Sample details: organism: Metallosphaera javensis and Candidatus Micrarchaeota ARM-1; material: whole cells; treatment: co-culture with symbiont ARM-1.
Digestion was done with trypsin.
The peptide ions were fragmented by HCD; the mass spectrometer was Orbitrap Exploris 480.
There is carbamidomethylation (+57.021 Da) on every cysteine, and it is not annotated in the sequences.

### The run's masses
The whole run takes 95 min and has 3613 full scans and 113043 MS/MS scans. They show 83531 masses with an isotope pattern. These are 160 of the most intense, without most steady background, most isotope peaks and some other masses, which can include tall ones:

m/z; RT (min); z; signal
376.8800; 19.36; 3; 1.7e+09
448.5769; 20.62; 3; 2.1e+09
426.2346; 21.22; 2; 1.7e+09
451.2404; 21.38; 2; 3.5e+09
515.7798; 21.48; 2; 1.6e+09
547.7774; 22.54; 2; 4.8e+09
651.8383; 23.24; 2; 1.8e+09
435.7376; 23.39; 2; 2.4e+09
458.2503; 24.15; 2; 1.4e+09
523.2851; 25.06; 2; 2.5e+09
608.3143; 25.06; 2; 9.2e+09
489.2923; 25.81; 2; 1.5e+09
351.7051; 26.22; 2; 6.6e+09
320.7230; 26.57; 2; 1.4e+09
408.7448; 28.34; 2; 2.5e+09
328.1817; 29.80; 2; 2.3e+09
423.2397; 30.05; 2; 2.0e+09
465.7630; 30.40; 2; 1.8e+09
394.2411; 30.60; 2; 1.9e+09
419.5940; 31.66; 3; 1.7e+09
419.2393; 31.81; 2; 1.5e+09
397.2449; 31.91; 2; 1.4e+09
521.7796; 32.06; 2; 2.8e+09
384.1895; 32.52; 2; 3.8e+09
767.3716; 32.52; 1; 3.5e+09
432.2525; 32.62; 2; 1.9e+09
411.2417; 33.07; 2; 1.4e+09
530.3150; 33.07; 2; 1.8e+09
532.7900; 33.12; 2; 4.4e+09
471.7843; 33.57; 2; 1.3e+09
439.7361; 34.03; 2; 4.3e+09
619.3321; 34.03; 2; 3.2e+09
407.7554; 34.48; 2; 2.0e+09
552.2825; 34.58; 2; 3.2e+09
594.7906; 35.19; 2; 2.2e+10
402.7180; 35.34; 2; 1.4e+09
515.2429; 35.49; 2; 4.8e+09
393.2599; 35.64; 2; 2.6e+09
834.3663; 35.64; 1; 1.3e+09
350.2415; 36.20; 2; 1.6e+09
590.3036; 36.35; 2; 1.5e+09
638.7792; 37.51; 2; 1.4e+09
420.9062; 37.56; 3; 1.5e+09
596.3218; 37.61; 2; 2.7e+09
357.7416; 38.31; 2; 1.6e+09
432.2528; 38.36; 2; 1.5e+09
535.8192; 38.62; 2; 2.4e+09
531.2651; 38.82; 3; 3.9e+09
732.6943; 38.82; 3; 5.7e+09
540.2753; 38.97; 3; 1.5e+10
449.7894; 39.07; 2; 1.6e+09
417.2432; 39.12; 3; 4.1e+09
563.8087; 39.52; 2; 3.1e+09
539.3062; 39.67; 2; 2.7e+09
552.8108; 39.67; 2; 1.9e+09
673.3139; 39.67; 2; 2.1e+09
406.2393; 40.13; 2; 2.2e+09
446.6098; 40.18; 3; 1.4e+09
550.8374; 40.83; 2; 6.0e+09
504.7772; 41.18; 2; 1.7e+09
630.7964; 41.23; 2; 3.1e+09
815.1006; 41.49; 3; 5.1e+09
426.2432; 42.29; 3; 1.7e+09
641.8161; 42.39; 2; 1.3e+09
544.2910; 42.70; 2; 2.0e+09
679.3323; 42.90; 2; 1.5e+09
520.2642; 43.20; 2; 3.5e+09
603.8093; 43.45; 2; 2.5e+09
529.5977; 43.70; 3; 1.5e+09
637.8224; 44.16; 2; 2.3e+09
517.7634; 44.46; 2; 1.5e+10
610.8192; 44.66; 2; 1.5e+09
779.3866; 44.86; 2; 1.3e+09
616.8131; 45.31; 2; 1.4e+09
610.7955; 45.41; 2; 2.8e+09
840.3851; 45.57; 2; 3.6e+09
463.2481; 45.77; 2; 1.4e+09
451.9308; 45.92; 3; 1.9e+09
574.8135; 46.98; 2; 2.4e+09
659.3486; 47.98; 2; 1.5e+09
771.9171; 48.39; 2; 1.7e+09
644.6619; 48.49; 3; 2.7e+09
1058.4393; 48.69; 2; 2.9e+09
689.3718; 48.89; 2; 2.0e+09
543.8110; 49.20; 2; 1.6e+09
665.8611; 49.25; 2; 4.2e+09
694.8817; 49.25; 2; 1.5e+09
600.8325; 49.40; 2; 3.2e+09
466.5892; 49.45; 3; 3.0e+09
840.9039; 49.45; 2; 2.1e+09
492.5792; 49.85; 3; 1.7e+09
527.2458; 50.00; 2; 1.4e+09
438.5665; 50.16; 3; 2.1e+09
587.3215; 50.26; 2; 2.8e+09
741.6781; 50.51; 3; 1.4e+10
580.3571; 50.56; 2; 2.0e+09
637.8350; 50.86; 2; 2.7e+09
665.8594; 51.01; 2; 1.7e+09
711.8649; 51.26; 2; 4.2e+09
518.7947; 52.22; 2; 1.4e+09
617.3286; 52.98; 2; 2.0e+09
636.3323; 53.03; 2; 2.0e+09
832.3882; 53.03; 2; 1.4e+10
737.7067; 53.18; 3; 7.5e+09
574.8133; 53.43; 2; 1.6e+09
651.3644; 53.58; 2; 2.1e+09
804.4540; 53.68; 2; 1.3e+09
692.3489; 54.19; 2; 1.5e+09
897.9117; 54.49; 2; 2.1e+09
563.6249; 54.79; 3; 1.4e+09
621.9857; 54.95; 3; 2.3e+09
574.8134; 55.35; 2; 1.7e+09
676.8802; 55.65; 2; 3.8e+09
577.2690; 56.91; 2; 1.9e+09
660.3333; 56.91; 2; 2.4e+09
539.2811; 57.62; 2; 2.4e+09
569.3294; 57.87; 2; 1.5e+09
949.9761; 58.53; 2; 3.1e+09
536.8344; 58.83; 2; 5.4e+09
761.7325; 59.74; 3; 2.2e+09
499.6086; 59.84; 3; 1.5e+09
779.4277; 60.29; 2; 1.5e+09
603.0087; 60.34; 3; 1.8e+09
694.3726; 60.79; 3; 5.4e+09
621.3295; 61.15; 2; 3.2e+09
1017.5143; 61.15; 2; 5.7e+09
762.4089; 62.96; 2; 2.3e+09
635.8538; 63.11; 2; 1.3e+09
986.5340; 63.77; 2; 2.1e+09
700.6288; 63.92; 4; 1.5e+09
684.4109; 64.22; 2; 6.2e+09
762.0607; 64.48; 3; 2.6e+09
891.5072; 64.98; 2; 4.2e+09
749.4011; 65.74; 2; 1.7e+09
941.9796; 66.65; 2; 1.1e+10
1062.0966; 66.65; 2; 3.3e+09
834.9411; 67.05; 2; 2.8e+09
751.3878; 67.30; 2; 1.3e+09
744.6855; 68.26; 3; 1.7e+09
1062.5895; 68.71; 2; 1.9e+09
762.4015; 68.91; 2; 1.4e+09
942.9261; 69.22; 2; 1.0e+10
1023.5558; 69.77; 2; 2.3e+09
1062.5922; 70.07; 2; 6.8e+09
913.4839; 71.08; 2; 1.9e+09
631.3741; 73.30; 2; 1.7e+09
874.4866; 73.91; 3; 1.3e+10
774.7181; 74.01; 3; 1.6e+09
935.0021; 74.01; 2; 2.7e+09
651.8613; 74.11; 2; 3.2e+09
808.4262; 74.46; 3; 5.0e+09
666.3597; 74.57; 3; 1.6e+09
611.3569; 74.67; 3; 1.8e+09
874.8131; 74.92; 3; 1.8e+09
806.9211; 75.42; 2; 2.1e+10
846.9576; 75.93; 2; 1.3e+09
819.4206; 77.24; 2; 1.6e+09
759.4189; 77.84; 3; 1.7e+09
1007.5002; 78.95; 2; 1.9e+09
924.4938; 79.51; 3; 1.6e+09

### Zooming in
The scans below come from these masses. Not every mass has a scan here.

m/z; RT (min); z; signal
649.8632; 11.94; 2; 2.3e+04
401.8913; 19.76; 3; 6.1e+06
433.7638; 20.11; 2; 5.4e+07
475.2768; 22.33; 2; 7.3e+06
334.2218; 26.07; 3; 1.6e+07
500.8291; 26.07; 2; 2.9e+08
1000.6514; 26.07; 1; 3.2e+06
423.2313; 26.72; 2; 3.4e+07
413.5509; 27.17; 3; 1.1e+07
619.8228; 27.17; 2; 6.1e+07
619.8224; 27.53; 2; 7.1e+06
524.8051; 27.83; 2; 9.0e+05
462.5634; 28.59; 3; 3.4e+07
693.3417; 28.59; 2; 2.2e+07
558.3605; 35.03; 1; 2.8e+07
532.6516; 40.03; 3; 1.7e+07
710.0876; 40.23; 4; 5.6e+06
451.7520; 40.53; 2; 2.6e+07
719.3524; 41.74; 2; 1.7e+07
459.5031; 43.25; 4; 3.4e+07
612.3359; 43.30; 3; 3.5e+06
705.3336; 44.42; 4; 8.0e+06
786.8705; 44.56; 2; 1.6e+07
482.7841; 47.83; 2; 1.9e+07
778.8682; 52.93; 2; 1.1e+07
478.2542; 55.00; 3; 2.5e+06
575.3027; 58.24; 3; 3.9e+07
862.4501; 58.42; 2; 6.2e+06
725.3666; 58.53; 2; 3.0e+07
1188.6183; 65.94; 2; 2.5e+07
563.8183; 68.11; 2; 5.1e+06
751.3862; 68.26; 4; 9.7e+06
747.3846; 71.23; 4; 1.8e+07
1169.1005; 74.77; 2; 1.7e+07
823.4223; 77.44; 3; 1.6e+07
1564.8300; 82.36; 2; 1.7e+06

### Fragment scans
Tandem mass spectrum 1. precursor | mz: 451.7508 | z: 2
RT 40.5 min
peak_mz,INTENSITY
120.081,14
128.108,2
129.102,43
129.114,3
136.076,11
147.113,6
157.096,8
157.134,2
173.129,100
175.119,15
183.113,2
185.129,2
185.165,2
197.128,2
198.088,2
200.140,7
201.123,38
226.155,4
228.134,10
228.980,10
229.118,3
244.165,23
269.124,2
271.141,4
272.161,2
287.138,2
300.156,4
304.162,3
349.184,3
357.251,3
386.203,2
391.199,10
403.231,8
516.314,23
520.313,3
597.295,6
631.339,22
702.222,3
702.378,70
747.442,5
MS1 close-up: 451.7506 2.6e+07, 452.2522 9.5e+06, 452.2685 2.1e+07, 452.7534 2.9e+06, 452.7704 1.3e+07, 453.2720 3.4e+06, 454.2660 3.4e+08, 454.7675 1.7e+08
Peaks accounted for:
129.114 imm. R
157.134 int(LA-CO)
173.129 a2
175.119 y1
183.113 b2-H2O
185.129 int(LA)
201.123 b2
229.118 int(DI)
244.165 a3
272.161 b3
287.138 y2-NH3
300.156 int(LAD)
304.162 y2
386.203 y3-NH3
403.231 y3
516.314 y4
631.339 y5
702.378 y6
Interpretation: SLADIVER
Certainty: 99%

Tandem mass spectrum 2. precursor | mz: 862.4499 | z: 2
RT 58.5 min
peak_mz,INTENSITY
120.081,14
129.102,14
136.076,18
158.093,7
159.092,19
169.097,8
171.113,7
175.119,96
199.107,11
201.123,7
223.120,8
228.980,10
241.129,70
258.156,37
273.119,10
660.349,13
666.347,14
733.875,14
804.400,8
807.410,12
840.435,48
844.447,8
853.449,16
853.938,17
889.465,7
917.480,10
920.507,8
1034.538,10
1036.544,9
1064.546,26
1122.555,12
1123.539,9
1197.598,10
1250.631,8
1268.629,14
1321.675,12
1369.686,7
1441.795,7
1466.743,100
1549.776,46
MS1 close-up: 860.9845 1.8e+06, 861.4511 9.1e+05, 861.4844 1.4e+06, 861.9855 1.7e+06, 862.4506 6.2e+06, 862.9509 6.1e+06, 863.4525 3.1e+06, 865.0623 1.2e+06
Peaks accounted for:
120.081 imm. F
136.076 imm. Y
158.093 y1-NH3
159.092 imm. W
171.113 int(PT-CO)
175.119 y1
199.107 int(PT)
241.129 b2-NH3
258.156 b2
273.119 y2-NH3
660.349 y5
733.875 y12^2
804.400 b7
807.410 y6
853.449 precursor-H2O^2
853.938 precursor-NH3^2
917.480 b8
920.507 y7
1034.538 y8
1064.546 b9
1197.598 y9
1250.631 b10
1268.629 y10
1321.675 b11
1369.686 y11
1466.743 y12
1549.776 b13
Interpretation: TRPTAYNLFWAIDR
Certainty: 99%

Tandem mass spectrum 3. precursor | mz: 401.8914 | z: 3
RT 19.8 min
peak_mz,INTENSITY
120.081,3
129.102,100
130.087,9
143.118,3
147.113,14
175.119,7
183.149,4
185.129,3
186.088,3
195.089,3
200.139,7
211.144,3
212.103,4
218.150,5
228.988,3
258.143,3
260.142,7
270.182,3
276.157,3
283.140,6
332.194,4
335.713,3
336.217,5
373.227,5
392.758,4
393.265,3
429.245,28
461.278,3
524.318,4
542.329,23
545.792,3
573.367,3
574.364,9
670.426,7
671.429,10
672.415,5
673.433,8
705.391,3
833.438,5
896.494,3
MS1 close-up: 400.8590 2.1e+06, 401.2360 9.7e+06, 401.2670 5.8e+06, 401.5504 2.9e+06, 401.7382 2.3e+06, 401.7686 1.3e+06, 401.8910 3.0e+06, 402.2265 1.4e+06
Peaks accounted for:
143.118 a2
175.119 y1
545.792 y10^2
672.415 y6
896.494 y8
Interpretation: IGHSHEIAIAR
Certainty: 90%
Likely interfering peptide: MKLPNAK (2+, m/z 401.24): y1 147.113, y2 218.150, b2 260.142, y3 332.194, b3 373.227, y4 429.245, y5 542.329, y6 670.426

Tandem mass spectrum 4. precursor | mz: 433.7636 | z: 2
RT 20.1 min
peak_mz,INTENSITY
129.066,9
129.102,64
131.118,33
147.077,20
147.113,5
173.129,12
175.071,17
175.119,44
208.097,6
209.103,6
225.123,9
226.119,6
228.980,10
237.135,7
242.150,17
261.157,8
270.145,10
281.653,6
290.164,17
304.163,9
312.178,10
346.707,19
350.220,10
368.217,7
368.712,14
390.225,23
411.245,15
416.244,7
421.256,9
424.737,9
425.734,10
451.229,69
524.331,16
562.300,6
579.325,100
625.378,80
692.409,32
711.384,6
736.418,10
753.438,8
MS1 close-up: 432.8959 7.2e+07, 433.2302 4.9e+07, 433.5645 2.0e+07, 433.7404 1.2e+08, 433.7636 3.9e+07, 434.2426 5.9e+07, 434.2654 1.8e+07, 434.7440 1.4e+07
Peaks accounted for:
175.119 y1
225.123 b2-NH3
242.150 b2
312.178 y2
346.707 b6^2
350.220 int(IVH)
368.217 y6-H2O^2
368.712 y6-NH3^2
411.245 y3
524.331 y4
625.378 y5
692.409 b6
753.438 y6
Interpretation: LQTIVHR
Certainty: 99%

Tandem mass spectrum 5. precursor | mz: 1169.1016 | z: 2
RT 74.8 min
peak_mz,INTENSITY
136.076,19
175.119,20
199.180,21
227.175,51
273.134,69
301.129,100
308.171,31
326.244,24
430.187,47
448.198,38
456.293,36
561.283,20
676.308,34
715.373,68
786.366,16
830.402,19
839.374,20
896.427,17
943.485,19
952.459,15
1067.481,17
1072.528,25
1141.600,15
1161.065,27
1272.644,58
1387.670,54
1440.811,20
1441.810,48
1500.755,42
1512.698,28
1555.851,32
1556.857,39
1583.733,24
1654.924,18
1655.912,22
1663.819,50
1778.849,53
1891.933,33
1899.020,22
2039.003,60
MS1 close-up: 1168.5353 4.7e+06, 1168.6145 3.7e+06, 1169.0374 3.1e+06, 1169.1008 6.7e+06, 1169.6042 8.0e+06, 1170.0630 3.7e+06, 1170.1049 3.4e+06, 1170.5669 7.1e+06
Peaks accounted for:
136.076 imm. Y
199.180 a2
227.175 b2
326.244 b3
786.366 y6
1512.698 y13
1583.733 y14
Interpretation: ILVLDSLAGNDALQQAEYFEK
Certainty: 90%

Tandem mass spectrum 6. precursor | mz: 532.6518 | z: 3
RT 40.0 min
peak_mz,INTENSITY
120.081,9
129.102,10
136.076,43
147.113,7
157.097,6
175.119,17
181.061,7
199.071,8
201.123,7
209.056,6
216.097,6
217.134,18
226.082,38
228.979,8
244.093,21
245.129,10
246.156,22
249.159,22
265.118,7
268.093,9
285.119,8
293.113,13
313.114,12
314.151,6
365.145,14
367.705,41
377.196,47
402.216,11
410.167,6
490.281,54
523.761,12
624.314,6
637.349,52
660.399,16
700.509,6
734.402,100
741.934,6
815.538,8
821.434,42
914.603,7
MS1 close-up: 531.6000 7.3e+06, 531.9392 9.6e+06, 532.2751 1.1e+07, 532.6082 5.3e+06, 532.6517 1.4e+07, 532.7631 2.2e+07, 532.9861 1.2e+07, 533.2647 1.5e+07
Peaks accounted for:
129.102 y1-H2O
136.076 imm. Y
147.113 y1
249.159 a2
660.399 y11^2
700.509 y6
741.934 y12^2
815.538 y7
914.603 y8
Interpretation: LYYEIVDGKIK(+14.02)LK
Certainty: 35%
Close rivals: LYYEIVDGK(+14.02)IKLK, probability 35%

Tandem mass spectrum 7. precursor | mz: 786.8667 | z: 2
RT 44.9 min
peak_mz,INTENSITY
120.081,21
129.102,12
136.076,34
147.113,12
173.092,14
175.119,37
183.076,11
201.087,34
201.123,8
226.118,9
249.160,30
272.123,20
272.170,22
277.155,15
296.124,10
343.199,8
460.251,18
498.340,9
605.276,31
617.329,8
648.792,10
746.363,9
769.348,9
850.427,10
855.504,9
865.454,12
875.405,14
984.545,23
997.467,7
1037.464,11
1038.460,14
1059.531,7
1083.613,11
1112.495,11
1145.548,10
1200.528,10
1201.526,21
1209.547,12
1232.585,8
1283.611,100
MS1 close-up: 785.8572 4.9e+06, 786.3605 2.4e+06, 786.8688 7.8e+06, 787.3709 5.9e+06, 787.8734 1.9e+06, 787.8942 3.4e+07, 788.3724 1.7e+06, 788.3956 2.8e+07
Peaks accounted for:
129.102 y1-H2O
136.076 imm. Y
147.113 y1
249.160 a2
277.155 b2
605.276 y10^2
648.792 y11^2
850.427 y7
997.467 y8
1112.495 y9
1145.548 y10-CH4SO
1209.547 y10
1232.585 y11-CH4SO
Interpretation: LYSPDM(+15.99)STEWTVK
Certainty: 99%

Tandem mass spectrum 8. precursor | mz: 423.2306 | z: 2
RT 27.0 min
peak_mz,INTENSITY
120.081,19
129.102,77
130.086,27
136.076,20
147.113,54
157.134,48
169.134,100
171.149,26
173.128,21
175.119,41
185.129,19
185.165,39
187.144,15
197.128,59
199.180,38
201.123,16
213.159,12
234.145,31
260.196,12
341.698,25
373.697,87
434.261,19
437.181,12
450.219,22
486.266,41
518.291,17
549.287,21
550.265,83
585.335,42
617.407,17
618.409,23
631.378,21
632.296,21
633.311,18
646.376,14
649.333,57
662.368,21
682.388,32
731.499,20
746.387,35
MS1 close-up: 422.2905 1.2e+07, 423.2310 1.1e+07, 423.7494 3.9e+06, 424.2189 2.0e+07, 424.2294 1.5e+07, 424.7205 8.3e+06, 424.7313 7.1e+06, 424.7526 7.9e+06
Peaks accounted for:
169.134 a2
175.119 y1
197.128 b2
341.698 y6-CH4SO^2
373.697 y6^2
437.181 y3
486.266 y4-CH4SO
550.265 y4
585.335 y5-CH4SO
649.333 y5
682.388 y6-CH4SO
746.387 y6
Interpretation: VPVLM(+15.99)DR
Certainty: 99%

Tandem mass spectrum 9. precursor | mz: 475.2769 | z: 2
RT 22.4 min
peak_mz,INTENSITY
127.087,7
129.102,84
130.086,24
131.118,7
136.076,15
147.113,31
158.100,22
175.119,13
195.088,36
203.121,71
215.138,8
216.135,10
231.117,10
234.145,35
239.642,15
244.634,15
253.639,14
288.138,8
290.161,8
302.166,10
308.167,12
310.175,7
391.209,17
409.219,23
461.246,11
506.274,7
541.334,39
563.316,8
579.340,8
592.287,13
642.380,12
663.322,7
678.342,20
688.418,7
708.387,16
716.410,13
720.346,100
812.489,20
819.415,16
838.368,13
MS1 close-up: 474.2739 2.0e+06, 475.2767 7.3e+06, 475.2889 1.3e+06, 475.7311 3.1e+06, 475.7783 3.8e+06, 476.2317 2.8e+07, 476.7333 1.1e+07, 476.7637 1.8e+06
Peaks accounted for:
129.102 y1-H2O
130.086 y1-NH3
147.113 y1
195.088 b2
215.138 int(IT)
216.135 y2-H2O
234.145 y2
244.634 b5-H2O^2
253.639 b5^2
290.161 b3-H2O
302.166 b6^2
391.209 b4-H2O
409.219 b4
506.274 b5
541.334 y5
642.380 y6
688.418 a7
716.410 b7
812.489 y8
Interpretation: HGITPPLSK
Certainty: 99%

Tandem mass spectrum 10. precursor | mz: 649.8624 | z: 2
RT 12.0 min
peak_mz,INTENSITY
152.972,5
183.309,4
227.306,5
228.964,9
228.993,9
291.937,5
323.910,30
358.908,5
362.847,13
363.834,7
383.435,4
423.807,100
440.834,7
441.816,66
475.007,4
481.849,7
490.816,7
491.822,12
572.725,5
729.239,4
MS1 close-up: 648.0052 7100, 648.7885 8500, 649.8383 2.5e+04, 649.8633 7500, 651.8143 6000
Peaks accounted for: nothing assigned
Interpretation: no peptide assigned

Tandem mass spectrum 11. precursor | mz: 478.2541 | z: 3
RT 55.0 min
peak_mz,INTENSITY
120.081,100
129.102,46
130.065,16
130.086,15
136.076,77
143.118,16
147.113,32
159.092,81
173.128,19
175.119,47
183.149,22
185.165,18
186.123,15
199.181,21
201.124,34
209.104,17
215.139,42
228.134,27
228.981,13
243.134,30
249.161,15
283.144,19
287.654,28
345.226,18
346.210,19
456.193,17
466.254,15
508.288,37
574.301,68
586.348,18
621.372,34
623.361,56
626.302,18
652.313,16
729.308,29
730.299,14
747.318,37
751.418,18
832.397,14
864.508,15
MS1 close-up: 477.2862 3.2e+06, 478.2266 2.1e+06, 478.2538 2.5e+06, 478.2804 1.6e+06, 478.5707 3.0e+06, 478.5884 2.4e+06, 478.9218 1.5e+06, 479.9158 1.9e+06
Peaks accounted for:
120.081 imm. F
136.076 imm. Y
159.092 imm. W
175.119 y1
209.104 b2
345.226 y3
508.288 y4
621.372 y5
626.302 b6
Interpretation: AHFGNVWLYLGR
Certainty: 99%

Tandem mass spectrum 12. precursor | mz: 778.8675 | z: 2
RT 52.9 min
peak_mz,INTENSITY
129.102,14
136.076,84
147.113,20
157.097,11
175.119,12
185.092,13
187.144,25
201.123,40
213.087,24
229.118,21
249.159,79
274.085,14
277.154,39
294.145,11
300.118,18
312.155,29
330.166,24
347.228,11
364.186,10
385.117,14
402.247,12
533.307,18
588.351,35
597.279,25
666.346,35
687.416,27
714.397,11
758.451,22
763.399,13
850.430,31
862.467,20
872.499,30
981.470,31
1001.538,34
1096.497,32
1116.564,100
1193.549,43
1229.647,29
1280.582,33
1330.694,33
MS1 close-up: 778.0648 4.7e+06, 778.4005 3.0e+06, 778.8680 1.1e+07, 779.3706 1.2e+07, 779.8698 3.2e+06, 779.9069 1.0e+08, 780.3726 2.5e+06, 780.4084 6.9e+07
Compared with scan 7, this peptide measures about 16.00 Da lighter. Shared peaks include that scan's b2, y1 and y7. Moved by the same mass, divided by the ion's charge: scan 7's y8 to 981.470, y9 to 1096.497, y10 to 1193.549, y10^2 to 597.279.
Peaks accounted for:
129.102 y1-H2O
136.076 imm. Y
147.113 y1
157.097 int(SP-CO)
185.092 int(SP)
201.123 int(TV)
213.087 int(PD)
249.159 a2
277.154 b2
300.118 int(SPD)
347.228 y3
364.186 b3
533.307 y4
597.279 y10^2
763.399 y6
850.430 y7
981.470 y8
1096.497 y9
1193.549 y10
1280.582 y11
Interpretation: LYSPDMSTEWTVK
Certainty: 99%

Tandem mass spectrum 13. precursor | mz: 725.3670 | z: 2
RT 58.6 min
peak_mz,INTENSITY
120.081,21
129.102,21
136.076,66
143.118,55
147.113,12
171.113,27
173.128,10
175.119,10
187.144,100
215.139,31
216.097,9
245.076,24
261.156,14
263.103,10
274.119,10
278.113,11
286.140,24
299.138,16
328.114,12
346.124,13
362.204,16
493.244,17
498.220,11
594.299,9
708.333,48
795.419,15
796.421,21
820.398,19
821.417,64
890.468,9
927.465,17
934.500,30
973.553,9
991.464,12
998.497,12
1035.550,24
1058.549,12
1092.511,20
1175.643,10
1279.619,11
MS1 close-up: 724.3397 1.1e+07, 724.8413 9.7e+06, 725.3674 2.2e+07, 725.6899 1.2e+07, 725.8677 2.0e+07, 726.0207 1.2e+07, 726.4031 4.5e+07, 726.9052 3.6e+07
Peaks accounted for:
129.102 y1-H2O
143.118 a2
147.113 y1
171.113 b2
187.144 int(TI-CO)
215.139 int(TI)
216.097 int(SQ)
245.076 int(DE)
261.156 y2
286.140 b3
328.114 int(DET-H2O)
346.124 int(DET)
362.204 y3
493.244 y4
498.220 b5-H2O
708.333 y6
821.417 y7
934.500 y8
1035.550 y9
1279.619 y11
Interpretation: GLDETILSQMTNK
Certainty: 99%

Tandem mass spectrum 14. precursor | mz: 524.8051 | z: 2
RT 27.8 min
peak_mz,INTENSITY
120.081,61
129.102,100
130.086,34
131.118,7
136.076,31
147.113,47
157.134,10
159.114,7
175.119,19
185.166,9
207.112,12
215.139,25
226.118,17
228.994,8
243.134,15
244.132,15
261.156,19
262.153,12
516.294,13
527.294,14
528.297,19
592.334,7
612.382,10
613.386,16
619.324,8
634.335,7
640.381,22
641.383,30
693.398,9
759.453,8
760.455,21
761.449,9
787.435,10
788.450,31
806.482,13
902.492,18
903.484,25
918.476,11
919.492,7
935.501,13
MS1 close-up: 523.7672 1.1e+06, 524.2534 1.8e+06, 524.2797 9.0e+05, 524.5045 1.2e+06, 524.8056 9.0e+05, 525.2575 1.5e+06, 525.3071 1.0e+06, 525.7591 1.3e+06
Peaks accounted for:
129.102 y1-H2O
130.086 y1-NH3
136.076 imm. Y
147.113 y1
215.139 a2
243.134 b2
516.294 precursor-NH3^2
592.334 y5
693.398 y6
787.435 b7-H2O
806.482 y7
902.492 b8
918.476 y8-NH3
935.501 y8
Interpretation: IELTYKGPK
Certainty: 99%

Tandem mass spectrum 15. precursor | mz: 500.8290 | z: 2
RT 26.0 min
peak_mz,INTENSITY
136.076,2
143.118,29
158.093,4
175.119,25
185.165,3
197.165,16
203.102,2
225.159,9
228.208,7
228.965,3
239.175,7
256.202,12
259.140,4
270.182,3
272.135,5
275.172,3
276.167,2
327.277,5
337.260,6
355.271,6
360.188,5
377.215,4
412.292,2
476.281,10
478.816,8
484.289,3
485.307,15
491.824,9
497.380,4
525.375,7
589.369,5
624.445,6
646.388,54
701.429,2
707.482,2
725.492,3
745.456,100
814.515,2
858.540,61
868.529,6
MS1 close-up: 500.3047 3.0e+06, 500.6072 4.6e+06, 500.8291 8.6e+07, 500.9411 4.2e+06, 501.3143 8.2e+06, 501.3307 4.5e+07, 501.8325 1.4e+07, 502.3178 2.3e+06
Peaks accounted for:
158.093 y1-NH3
175.119 y1
203.102 int(TT)
228.208 a2
239.175 b2-NH3
256.202 b2
259.140 y2-NH3
270.182 int(LVG)
276.167 y2
327.277 a3
337.260 b3-H2O
355.271 b3
360.188 y3-NH3
377.215 y3
412.292 b4
476.281 y4
491.824 precursor-H2O^2
497.380 a5
525.375 b5
589.369 y5
624.445 b6
646.388 y6
707.482 b7-H2O
725.492 b7
745.456 y7
858.540 y8
Interpretation: K(+14.02)LVGIVTTR
Certainty: 90%

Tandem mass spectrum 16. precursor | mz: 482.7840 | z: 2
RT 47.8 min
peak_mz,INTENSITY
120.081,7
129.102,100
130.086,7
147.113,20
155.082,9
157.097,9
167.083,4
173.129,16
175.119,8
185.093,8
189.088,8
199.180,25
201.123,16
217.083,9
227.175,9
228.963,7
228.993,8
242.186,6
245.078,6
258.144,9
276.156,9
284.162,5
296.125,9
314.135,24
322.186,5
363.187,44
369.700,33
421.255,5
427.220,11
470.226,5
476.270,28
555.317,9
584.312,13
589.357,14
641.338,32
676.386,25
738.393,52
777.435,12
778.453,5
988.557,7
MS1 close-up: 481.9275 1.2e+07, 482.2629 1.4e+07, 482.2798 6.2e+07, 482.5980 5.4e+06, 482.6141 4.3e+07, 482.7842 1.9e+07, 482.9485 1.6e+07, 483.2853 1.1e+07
Peaks accounted for:
120.081 imm. F
175.119 y1
199.180 a2
227.175 b2
322.186 y2
369.700 y6^2
421.255 y3
584.312 y4
641.338 y5
738.393 y6
Interpretation: ILPGYVFR
Certainty: 95%

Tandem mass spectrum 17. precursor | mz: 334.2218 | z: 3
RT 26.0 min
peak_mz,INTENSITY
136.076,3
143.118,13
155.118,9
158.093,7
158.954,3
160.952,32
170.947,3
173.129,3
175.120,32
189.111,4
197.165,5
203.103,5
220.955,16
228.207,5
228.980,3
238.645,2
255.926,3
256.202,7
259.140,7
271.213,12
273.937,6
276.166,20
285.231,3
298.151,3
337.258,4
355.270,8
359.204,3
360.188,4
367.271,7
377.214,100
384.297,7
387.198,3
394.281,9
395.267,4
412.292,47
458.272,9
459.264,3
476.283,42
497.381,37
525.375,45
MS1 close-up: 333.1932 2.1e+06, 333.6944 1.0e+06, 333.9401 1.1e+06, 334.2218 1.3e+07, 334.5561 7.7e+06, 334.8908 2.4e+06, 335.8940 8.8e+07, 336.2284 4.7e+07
The same neutral mass as scan 15, in a different charge state and at about the same time. The peaks in common include scan 15's b2, b3, b4, b5, y1, y2, y3 and y4.
Peaks accounted for:
158.093 y1-NH3
175.120 y1
189.111 y3^2
203.103 int(TT)
228.207 a2
238.645 y4^2
256.202 b2
259.140 y2-NH3
276.166 y2
337.258 b3-H2O
355.270 b3
359.204 y3-H2O
360.188 y3-NH3
377.214 y3
384.297 a4
394.281 b4-H2O
395.267 b4-NH3
412.292 b4
458.272 y4-H2O
476.283 y4
497.381 a5
525.375 b5
Interpretation: K(+14.02)LVGIVTTR
Certainty: 90%

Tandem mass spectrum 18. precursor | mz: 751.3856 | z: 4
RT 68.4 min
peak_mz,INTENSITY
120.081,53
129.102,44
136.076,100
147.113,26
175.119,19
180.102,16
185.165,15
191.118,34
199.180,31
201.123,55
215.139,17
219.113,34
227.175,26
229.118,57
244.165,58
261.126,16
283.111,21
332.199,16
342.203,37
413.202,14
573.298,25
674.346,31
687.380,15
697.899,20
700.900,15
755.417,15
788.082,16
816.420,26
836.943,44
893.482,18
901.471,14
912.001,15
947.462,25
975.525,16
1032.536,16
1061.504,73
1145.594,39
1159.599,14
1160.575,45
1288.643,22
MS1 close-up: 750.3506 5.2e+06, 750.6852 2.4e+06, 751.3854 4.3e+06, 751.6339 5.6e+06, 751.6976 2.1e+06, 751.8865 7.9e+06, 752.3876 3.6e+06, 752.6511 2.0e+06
Peaks accounted for:
120.081 imm. F
129.102 y1-H2O
136.076 imm. Y
147.113 y1
191.118 a2
219.113 b2
244.165 y2
332.199 b3
413.202 int(PSLD)
697.899 y12^2
755.417 y13^2
836.943 y14^2
893.482 y15^2
1032.536 y17^2
Interpretation: AFLM(+15.99)YPSLDYIYDGLHRPSQVLYPK
Certainty: 90%

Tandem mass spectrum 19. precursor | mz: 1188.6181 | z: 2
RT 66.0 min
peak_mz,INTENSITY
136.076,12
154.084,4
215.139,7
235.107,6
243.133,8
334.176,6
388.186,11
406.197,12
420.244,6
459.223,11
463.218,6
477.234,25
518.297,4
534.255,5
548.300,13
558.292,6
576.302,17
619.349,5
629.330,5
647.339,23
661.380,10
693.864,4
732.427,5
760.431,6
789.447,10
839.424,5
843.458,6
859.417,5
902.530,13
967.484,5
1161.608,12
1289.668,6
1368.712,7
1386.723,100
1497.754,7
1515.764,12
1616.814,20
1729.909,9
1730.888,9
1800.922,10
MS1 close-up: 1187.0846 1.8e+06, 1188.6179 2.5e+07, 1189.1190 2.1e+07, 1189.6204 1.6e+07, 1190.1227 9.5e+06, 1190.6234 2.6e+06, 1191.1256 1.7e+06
Peaks accounted for:
136.076 imm. Y
215.139 a2
235.107 int(YA)
243.133 b2
334.176 int(YAV)
388.186 b3-H2O
406.197 b3
420.244 y4
459.223 b4-H2O
477.234 b4
548.300 y5
558.292 b5-H2O
576.302 b5
619.349 a6
629.330 b6-H2O
647.339 b6
661.380 y6
693.864 y15^2
732.427 y7
760.431 b7
789.447 y8
843.458 b8-H2O
902.530 y9
1161.608 y12
1289.668 y14
1368.712 y15-H2O
1386.723 y15
1497.754 y16-H2O
1515.764 y16
1616.814 y17
1729.909 y18
1800.922 y19
Interpretation: EIYAVALTEPGAGSDLGALQTTAK
Certainty: 99%

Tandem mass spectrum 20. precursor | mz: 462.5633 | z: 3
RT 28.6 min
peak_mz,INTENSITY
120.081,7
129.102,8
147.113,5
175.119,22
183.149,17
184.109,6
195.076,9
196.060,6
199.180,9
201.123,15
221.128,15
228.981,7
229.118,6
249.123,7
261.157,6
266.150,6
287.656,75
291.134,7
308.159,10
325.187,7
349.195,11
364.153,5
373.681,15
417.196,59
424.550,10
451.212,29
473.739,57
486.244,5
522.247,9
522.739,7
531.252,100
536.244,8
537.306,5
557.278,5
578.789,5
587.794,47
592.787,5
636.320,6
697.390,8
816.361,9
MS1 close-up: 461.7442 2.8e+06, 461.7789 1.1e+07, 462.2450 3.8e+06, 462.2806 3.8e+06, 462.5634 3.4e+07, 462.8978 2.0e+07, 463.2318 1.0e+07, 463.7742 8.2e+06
Peaks accounted for:
175.119 y1
184.109 a2
195.076 b2-NH3
201.123 int(LS)
229.118 int(LD)
287.656 y5^2
308.159 b3-NH3
325.187 b3
373.681 y7^2
417.196 y8^2
424.550 y12^3
473.739 y9^2
486.244 y4-NH3
522.247 y10-H2O^2
522.739 y10-NH3^2
531.252 y10^2
557.278 y5-NH3
578.789 y11-H2O^2
587.794 y11^2
636.320 y12^2
816.361 y8-NH3
Interpretation: NPLDLSGDAGRDR
Certainty: 99%

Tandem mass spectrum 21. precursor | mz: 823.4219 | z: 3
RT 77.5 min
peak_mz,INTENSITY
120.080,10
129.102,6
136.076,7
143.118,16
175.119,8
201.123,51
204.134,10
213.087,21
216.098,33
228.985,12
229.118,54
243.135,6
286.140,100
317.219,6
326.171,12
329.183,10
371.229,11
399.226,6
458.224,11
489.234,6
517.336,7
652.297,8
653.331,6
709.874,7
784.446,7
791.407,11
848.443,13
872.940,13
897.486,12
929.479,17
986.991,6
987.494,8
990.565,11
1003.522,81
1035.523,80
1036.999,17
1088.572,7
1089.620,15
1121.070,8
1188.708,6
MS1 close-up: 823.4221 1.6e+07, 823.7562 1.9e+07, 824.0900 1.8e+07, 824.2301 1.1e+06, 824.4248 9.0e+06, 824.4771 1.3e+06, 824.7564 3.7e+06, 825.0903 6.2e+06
Peaks accounted for:
136.076 imm. Y
175.119 y1
201.123 a2
213.087 int(PD)
229.118 b2
286.140 b3
326.171 int(IPD)
371.229 a4
399.226 b4
489.234 int(PDIY)
652.297 int(PDIYY)
653.331 y12^2
709.874 y13^2
784.446 y7-CH4SO
791.407 y14^2
848.443 y7
872.940 y15^2
897.486 y16-CH4SO^2
929.479 y16^2
986.991 y17^2
987.494 y17^2+i
1003.522 y18-CH4SO^2
1035.523 y18^2
Interpretation: DLGIPDIYYITGLADALGEM(+15.99)RR
Certainty: 99%

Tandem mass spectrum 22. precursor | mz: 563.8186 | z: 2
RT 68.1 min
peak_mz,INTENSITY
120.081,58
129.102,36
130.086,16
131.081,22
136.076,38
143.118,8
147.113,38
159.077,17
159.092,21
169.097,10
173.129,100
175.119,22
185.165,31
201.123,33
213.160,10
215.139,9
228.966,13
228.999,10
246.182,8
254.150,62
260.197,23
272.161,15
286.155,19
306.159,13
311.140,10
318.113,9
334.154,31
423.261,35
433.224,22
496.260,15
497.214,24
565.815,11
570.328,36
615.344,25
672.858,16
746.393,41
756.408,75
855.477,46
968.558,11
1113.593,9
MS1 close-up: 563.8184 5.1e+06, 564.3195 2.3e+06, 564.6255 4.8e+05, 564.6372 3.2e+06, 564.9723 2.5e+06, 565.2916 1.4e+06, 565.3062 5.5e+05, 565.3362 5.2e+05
Peaks accounted for:
120.081 imm. F
129.102 y1-H2O
130.086 y1-NH3
131.081 a2
136.076 imm. Y
147.113 y1
159.077 b2
159.092 imm. W
173.129 int(SL-CO)
185.165 int(LV-CO)
201.123 int(SL)
213.160 int(LV)
254.150 b3-H2O
260.197 y2
272.161 b3
286.155 int(VW)
306.159 int(WF-CO)
311.140 int(FY)
334.154 int(WF)
423.261 y3
433.224 int(VWF)
570.328 y4
756.408 y5
855.477 y6
968.558 y7
Interpretation: ASLVWFYLK
Certainty: 99%

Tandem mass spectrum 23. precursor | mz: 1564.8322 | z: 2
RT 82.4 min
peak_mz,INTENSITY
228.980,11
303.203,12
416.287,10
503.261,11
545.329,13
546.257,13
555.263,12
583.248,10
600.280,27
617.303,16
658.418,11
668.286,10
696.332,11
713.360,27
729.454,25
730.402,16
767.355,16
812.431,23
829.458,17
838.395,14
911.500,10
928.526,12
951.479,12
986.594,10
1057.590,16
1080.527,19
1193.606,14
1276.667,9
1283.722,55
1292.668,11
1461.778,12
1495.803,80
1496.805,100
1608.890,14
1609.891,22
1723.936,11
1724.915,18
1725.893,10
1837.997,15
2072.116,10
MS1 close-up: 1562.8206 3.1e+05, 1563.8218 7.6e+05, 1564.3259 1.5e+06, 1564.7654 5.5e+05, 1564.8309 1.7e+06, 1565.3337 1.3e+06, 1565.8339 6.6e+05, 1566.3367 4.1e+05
Peaks accounted for:
303.203 y3
416.287 y4
545.329 y5
600.280 b6-NH3
617.303 b6
658.418 y6
713.360 b7-NH3
729.454 y7
812.431 b8-NH3
829.458 b8
911.500 b9-NH3
928.526 b9
986.594 y10
1283.722 y13
1495.803 y15
1496.805 y15+i
1608.890 y16
1609.891 y16+i
1723.936 y17
Interpretation: NIGNFAIVVESFLDIPDPEASAVALEIVGK via the M+1 peak
Certainty: 99%

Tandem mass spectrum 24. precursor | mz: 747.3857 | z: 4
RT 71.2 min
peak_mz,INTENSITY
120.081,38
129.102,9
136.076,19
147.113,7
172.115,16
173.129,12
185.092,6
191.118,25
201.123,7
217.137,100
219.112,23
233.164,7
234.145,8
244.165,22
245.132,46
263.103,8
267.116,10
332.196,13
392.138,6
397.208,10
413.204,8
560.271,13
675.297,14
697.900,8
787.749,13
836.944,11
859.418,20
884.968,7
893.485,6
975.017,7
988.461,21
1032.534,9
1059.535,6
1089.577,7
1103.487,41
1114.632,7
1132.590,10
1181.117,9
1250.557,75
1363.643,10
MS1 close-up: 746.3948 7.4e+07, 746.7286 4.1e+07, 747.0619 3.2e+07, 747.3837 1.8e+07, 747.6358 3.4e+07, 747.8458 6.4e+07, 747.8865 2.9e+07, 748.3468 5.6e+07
Compared with scan 18, this peptide measures about 16.00 Da lighter. The peaks in common include that scan's b2, b3, y1, y2, y12^2, y14^2, y15^2 and y17^2.
Peaks accounted for:
120.081 imm. F
129.102 y1-H2O
136.076 imm. Y
147.113 y1
191.118 a2
219.112 b2
244.165 y2
332.196 b3
413.204 int(PSLD)
697.900 y12^2
787.749 y20^3
836.944 y14^2
884.968 y15-NH3^2
893.485 y15^2
975.017 y16^2
1032.534 y17^2
1132.590 y19^2
1181.117 y20^2
Interpretation: AFLMYPSLDYIYDGLHRPSQVLYPK
Certainty: 90%

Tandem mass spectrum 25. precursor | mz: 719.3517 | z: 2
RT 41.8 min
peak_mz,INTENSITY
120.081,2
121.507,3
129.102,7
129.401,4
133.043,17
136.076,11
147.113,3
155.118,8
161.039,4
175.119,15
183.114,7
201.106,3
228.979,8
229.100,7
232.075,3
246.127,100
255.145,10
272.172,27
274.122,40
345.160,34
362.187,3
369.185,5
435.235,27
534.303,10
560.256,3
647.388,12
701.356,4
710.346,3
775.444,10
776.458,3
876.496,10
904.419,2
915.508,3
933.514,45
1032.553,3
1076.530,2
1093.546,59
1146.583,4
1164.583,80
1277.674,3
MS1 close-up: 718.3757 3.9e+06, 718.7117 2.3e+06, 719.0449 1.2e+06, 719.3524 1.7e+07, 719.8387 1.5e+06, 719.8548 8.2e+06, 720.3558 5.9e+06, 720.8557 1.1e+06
Peaks accounted for:
133.043 a1
136.076 imm. Y
175.119 y1
232.075 int(AC)
246.127 a2
255.145 y2-NH3
272.172 y2
274.122 b2
345.160 b3
435.235 y3
534.303 y4
647.388 y5
710.346 precursor-H2O^2
775.444 y6
876.496 y7
915.508 y8-H2O
933.514 y8
1093.546 y9
1146.583 y10-H2O
1164.583 y10
1277.674 y11
Interpretation: CLACGTQLVYPR
Certainty: 99%

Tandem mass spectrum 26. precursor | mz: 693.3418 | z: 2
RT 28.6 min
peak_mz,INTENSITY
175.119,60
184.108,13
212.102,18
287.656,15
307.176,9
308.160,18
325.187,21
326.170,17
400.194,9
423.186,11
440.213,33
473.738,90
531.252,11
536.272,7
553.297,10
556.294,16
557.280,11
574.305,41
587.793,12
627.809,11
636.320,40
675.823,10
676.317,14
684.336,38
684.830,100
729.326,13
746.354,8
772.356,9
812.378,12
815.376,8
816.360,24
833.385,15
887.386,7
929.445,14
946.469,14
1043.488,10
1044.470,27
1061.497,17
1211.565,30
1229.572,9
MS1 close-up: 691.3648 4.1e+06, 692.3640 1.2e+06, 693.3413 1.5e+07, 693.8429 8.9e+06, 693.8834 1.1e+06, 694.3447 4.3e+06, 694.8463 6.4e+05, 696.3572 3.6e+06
The same neutral mass as scan 20, at another charge and at about the same time. Shared peaks include scan 20's b3, y1, y9^2, y10^2, y11^2 and y12^2.
Peaks accounted for:
175.119 y1
184.108 a2
212.102 b2
307.176 b3-H2O
308.160 b3-NH3
325.187 b3
326.170 int(PLD)
400.194 int(DAGR)
423.186 b4-NH3
440.213 b4
473.738 y9^2
531.252 y10^2
536.272 b5-NH3
553.297 b5
556.294 y5-H2O
557.280 y5-NH3
574.305 y5
587.793 y11^2
627.809 y12-NH3^2
636.320 y12^2
684.336 precursor-H2O^2
684.830 precursor-NH3^2
729.326 y7-NH3
746.354 y7
812.378 b8
815.376 y8-H2O
816.360 y8-NH3
833.385 y8
929.445 y9-NH3
946.469 y9
1043.488 y10-H2O
1044.470 y10-NH3
1061.497 y10
1211.565 b12
Interpretation: NPLDLSGDAGRDR
Certainty: 99%

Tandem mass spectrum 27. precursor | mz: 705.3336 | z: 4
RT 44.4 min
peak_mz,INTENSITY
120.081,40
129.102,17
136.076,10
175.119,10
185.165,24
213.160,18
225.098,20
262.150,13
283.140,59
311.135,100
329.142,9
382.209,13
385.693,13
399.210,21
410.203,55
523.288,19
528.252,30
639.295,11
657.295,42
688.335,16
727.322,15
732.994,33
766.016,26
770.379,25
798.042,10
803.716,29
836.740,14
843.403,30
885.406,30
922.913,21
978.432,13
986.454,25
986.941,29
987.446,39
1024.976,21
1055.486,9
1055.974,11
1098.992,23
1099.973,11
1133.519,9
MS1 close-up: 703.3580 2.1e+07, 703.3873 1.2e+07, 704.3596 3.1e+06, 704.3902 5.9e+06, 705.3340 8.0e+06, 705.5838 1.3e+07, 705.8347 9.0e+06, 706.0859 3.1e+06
Peaks accounted for:
120.081 imm. F
175.119 y1
185.165 int(VL-CO)
213.160 int(VL)
225.098 int(SH)
262.150 y2
283.140 a4
311.135 b4
382.209 a5
385.693 y6^2
399.210 y3
410.203 b5
523.288 b6
528.252 y4
657.295 y5
732.994 y19^3
766.016 y20^3
770.379 y6
803.716 y21^3
836.740 y22^3
843.403 b17^2
885.406 y7
922.913 y16^2
978.432 y17-NH3^2
986.454 y8
986.941 y17^2
987.446 y17^2+i
1024.976 b20^2
1098.992 y19^2
1133.519 y9
Interpretation: GN(-17.03)GVVLVSHQGRPGDNDFTDLEEHSR
Certainty: 70%

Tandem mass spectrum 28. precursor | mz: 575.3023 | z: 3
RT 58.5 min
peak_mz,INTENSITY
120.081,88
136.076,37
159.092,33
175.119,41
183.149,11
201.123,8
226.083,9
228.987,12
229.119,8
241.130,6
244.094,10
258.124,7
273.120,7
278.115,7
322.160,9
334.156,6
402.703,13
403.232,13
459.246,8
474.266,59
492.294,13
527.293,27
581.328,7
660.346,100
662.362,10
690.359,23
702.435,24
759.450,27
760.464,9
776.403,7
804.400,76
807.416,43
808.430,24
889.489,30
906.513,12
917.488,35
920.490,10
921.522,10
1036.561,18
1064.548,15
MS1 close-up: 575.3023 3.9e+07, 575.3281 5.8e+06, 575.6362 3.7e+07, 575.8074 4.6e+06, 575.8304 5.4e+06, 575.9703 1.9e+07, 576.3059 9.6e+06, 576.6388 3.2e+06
Same neutral mass as scan 2, at another charge and at about the same time. Recurring here: scan 2's b7, b8, b9, y1, y5 and y6.
Peaks accounted for:
120.081 imm. F
136.076 imm. Y
159.092 imm. W
175.119 y1
201.123 int(ID-CO)
229.119 int(ID)
241.130 b2-NH3
258.124 int(WA)
273.120 y2-NH3
278.115 int(YN)
322.160 y5-NH3^2
334.156 int(FW)
402.703 b7^2
403.232 y3
459.246 b8^2
474.266 y4
527.293 b5
660.346 y5
662.362 a6
690.359 b6
776.403 a7
804.400 b7
807.416 y6
889.489 a8
917.488 b8
1036.561 a9
1064.548 b9
Interpretation: TRPTAYNLFWAIDR
Certainty: 99%

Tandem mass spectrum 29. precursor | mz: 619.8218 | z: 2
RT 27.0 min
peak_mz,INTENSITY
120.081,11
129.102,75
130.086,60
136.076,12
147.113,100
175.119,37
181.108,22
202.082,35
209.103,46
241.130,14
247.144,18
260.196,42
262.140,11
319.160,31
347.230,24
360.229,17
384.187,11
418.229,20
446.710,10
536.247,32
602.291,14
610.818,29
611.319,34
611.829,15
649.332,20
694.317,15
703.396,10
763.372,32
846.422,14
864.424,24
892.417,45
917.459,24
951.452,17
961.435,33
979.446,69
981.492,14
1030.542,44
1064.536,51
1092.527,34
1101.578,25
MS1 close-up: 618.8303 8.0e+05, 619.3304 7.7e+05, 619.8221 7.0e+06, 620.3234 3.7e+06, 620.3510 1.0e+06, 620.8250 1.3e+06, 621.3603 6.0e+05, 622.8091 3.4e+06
Peaks accounted for:
175.119 y1
181.108 a2
209.103 b2
610.818 precursor-H2O^2
611.319 precursor-H2O^2+i
846.422 y8
917.459 y9
1030.542 y10
1064.536 b11
1101.578 y11
Interpretation: HALATGNWVGGR
Certainty: 90%

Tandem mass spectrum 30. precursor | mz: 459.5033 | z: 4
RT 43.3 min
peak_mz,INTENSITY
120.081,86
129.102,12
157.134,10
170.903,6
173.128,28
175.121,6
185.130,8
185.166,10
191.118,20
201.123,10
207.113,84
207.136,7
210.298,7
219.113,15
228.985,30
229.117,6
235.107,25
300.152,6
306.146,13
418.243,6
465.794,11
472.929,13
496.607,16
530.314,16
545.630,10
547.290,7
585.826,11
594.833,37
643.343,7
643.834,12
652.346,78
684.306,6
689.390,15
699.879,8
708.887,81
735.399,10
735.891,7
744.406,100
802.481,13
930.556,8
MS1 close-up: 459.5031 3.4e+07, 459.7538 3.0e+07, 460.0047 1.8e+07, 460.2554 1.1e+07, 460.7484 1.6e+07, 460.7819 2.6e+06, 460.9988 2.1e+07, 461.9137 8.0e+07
Peaks accounted for:
120.081 imm. F
157.134 int(AL-CO)
173.128 a2
175.121 y1
185.130 int(AL)
191.118 int(FA-CO)
201.123 b2
207.113 int(SF-CO)
219.113 int(FA)
229.117 int(LD)
235.107 int(SF)
306.146 int(SFA)
418.243 y4
465.794 y8^2
472.929 y12^3
496.607 y13^3
530.314 y9^2
545.630 y14^3
547.290 y5
585.826 y10-H2O^2
594.833 y10^2
643.343 y11-H2O^2
643.834 y11-NH3^2
652.346 y11^2
689.390 y6
699.879 y12-H2O^2
708.887 y12^2
735.399 y13-H2O^2
735.891 y13-NH3^2
744.406 y13^2
802.481 y7
930.556 y8
Interpretation: LSFALDEEKIK(+14.02)EGVSR
Certainty: 85%

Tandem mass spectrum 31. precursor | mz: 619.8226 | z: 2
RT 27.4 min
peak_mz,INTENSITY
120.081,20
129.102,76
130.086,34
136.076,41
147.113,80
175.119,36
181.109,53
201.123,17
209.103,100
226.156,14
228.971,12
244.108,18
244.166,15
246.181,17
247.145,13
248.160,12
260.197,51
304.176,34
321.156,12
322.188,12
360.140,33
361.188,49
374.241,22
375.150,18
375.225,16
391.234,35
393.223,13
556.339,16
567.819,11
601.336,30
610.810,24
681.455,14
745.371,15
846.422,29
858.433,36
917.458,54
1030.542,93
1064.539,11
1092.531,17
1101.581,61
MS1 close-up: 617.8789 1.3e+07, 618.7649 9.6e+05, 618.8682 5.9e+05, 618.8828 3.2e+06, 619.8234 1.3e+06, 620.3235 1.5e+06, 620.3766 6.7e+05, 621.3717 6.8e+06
The same precursor as scan 29 and at about the same time. The peaks in common include scan 29's b2, y1, y8, y9, y10 and y11.
Peaks accounted for:
175.119 y1
181.109 a2
209.103 b2
304.176 b3-H2O
322.188 b3
393.223 b4
745.371 y7
846.422 y8
917.458 y9
1030.542 y10
1101.581 y11
Interpretation: HALATGNWVGGR
Certainty: 99%

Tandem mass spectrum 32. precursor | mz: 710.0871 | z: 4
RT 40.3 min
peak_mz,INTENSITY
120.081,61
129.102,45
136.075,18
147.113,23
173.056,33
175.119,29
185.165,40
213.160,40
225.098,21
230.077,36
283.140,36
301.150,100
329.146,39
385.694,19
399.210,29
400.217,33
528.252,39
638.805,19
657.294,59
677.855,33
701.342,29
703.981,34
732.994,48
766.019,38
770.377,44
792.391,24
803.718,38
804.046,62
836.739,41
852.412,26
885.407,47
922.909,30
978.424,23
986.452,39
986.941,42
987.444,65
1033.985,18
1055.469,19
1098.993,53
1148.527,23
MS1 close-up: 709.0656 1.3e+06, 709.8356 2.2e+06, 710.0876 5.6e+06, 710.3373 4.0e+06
Peaks accounted for:
120.081 imm. F
173.056 b2
175.119 y1
185.165 int(VL-CO)
213.160 int(VL)
225.098 int(SH)
230.077 b3
301.150 a4
329.146 b4
385.694 y6^2
399.210 y3
528.252 y4
657.294 y5
703.981 y18^3
732.994 y19^3
766.019 y20^3
770.377 y6
803.718 y21^3
804.046 y21^3+i
836.739 y22^3
852.412 b17^2
885.407 y7
922.909 y16^2
978.424 y17-NH3^2
986.452 y8
986.941 y17^2
987.444 y17^2+i
1033.985 b20^2
1055.469 y18^2
1098.993 y19^2
1148.527 y20^2
Interpretation: GN(+0.98)GVVLVSHQGRPGDNDFTDLEEHSR via the M+1 peak
Certainty: 90%

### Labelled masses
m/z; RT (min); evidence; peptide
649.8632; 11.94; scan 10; no label
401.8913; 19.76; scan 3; IGHSHEIAIAR
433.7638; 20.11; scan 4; LQTIVHR
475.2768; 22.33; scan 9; HGITPPLSK
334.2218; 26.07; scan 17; K(+14.02)LVGIVTTR
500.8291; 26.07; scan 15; K(+14.02)LVGIVTTR
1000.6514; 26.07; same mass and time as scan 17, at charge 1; K(+14.02)LVGIVTTR
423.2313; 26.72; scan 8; VPVLM(+15.99)DR
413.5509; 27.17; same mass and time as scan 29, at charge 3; HALATGNWVGGR
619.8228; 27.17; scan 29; HALATGNWVGGR
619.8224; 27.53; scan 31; HALATGNWVGGR
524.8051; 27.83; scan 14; IELTYKGPK
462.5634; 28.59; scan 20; NPLDLSGDAGRDR
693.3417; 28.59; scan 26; NPLDLSGDAGRDR
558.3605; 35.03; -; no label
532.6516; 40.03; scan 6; LYYEIVDGKIK(+14.02)LK (only a guess)
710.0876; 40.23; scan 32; GN(+0.98)GVVLVSHQGRPGDNDFTDLEEHSR via the M+1 peak
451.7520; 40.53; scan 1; SLADIVER
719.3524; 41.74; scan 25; CLACGTQLVYPR
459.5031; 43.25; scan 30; LSFALDEEKIK(+14.02)EGVSR
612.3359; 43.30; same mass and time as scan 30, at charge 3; LSFALDEEKIK(+14.02)EGVSR
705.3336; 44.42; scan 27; GN(-17.03)GVVLVSHQGRPGDNDFTDLEEHSR (uncertain)
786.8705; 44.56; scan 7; LYSPDM(+15.99)STEWTVK
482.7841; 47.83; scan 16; ILPGYVFR
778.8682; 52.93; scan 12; LYSPDMSTEWTVK
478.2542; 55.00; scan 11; AHFGNVWLYLGR
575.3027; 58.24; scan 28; TRPTAYNLFWAIDR
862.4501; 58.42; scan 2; TRPTAYNLFWAIDR
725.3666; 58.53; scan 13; GLDETILSQMTNK
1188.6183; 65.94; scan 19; EIYAVALTEPGAGSDLGALQTTAK
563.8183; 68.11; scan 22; ASLVWFYLK
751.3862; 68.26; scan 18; AFLM(+15.99)YPSLDYIYDGLHRPSQVLYPK
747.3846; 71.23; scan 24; AFLMYPSLDYIYDGLHRPSQVLYPK
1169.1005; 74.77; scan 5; ILVLDSLAGNDALQQAEYFEK
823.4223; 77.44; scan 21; DLGIPDIYYITGLADALGEM(+15.99)RR
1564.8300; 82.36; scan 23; NIGNFAIVVESFLDIPDPEASAVALEIVGK via the M+1 peak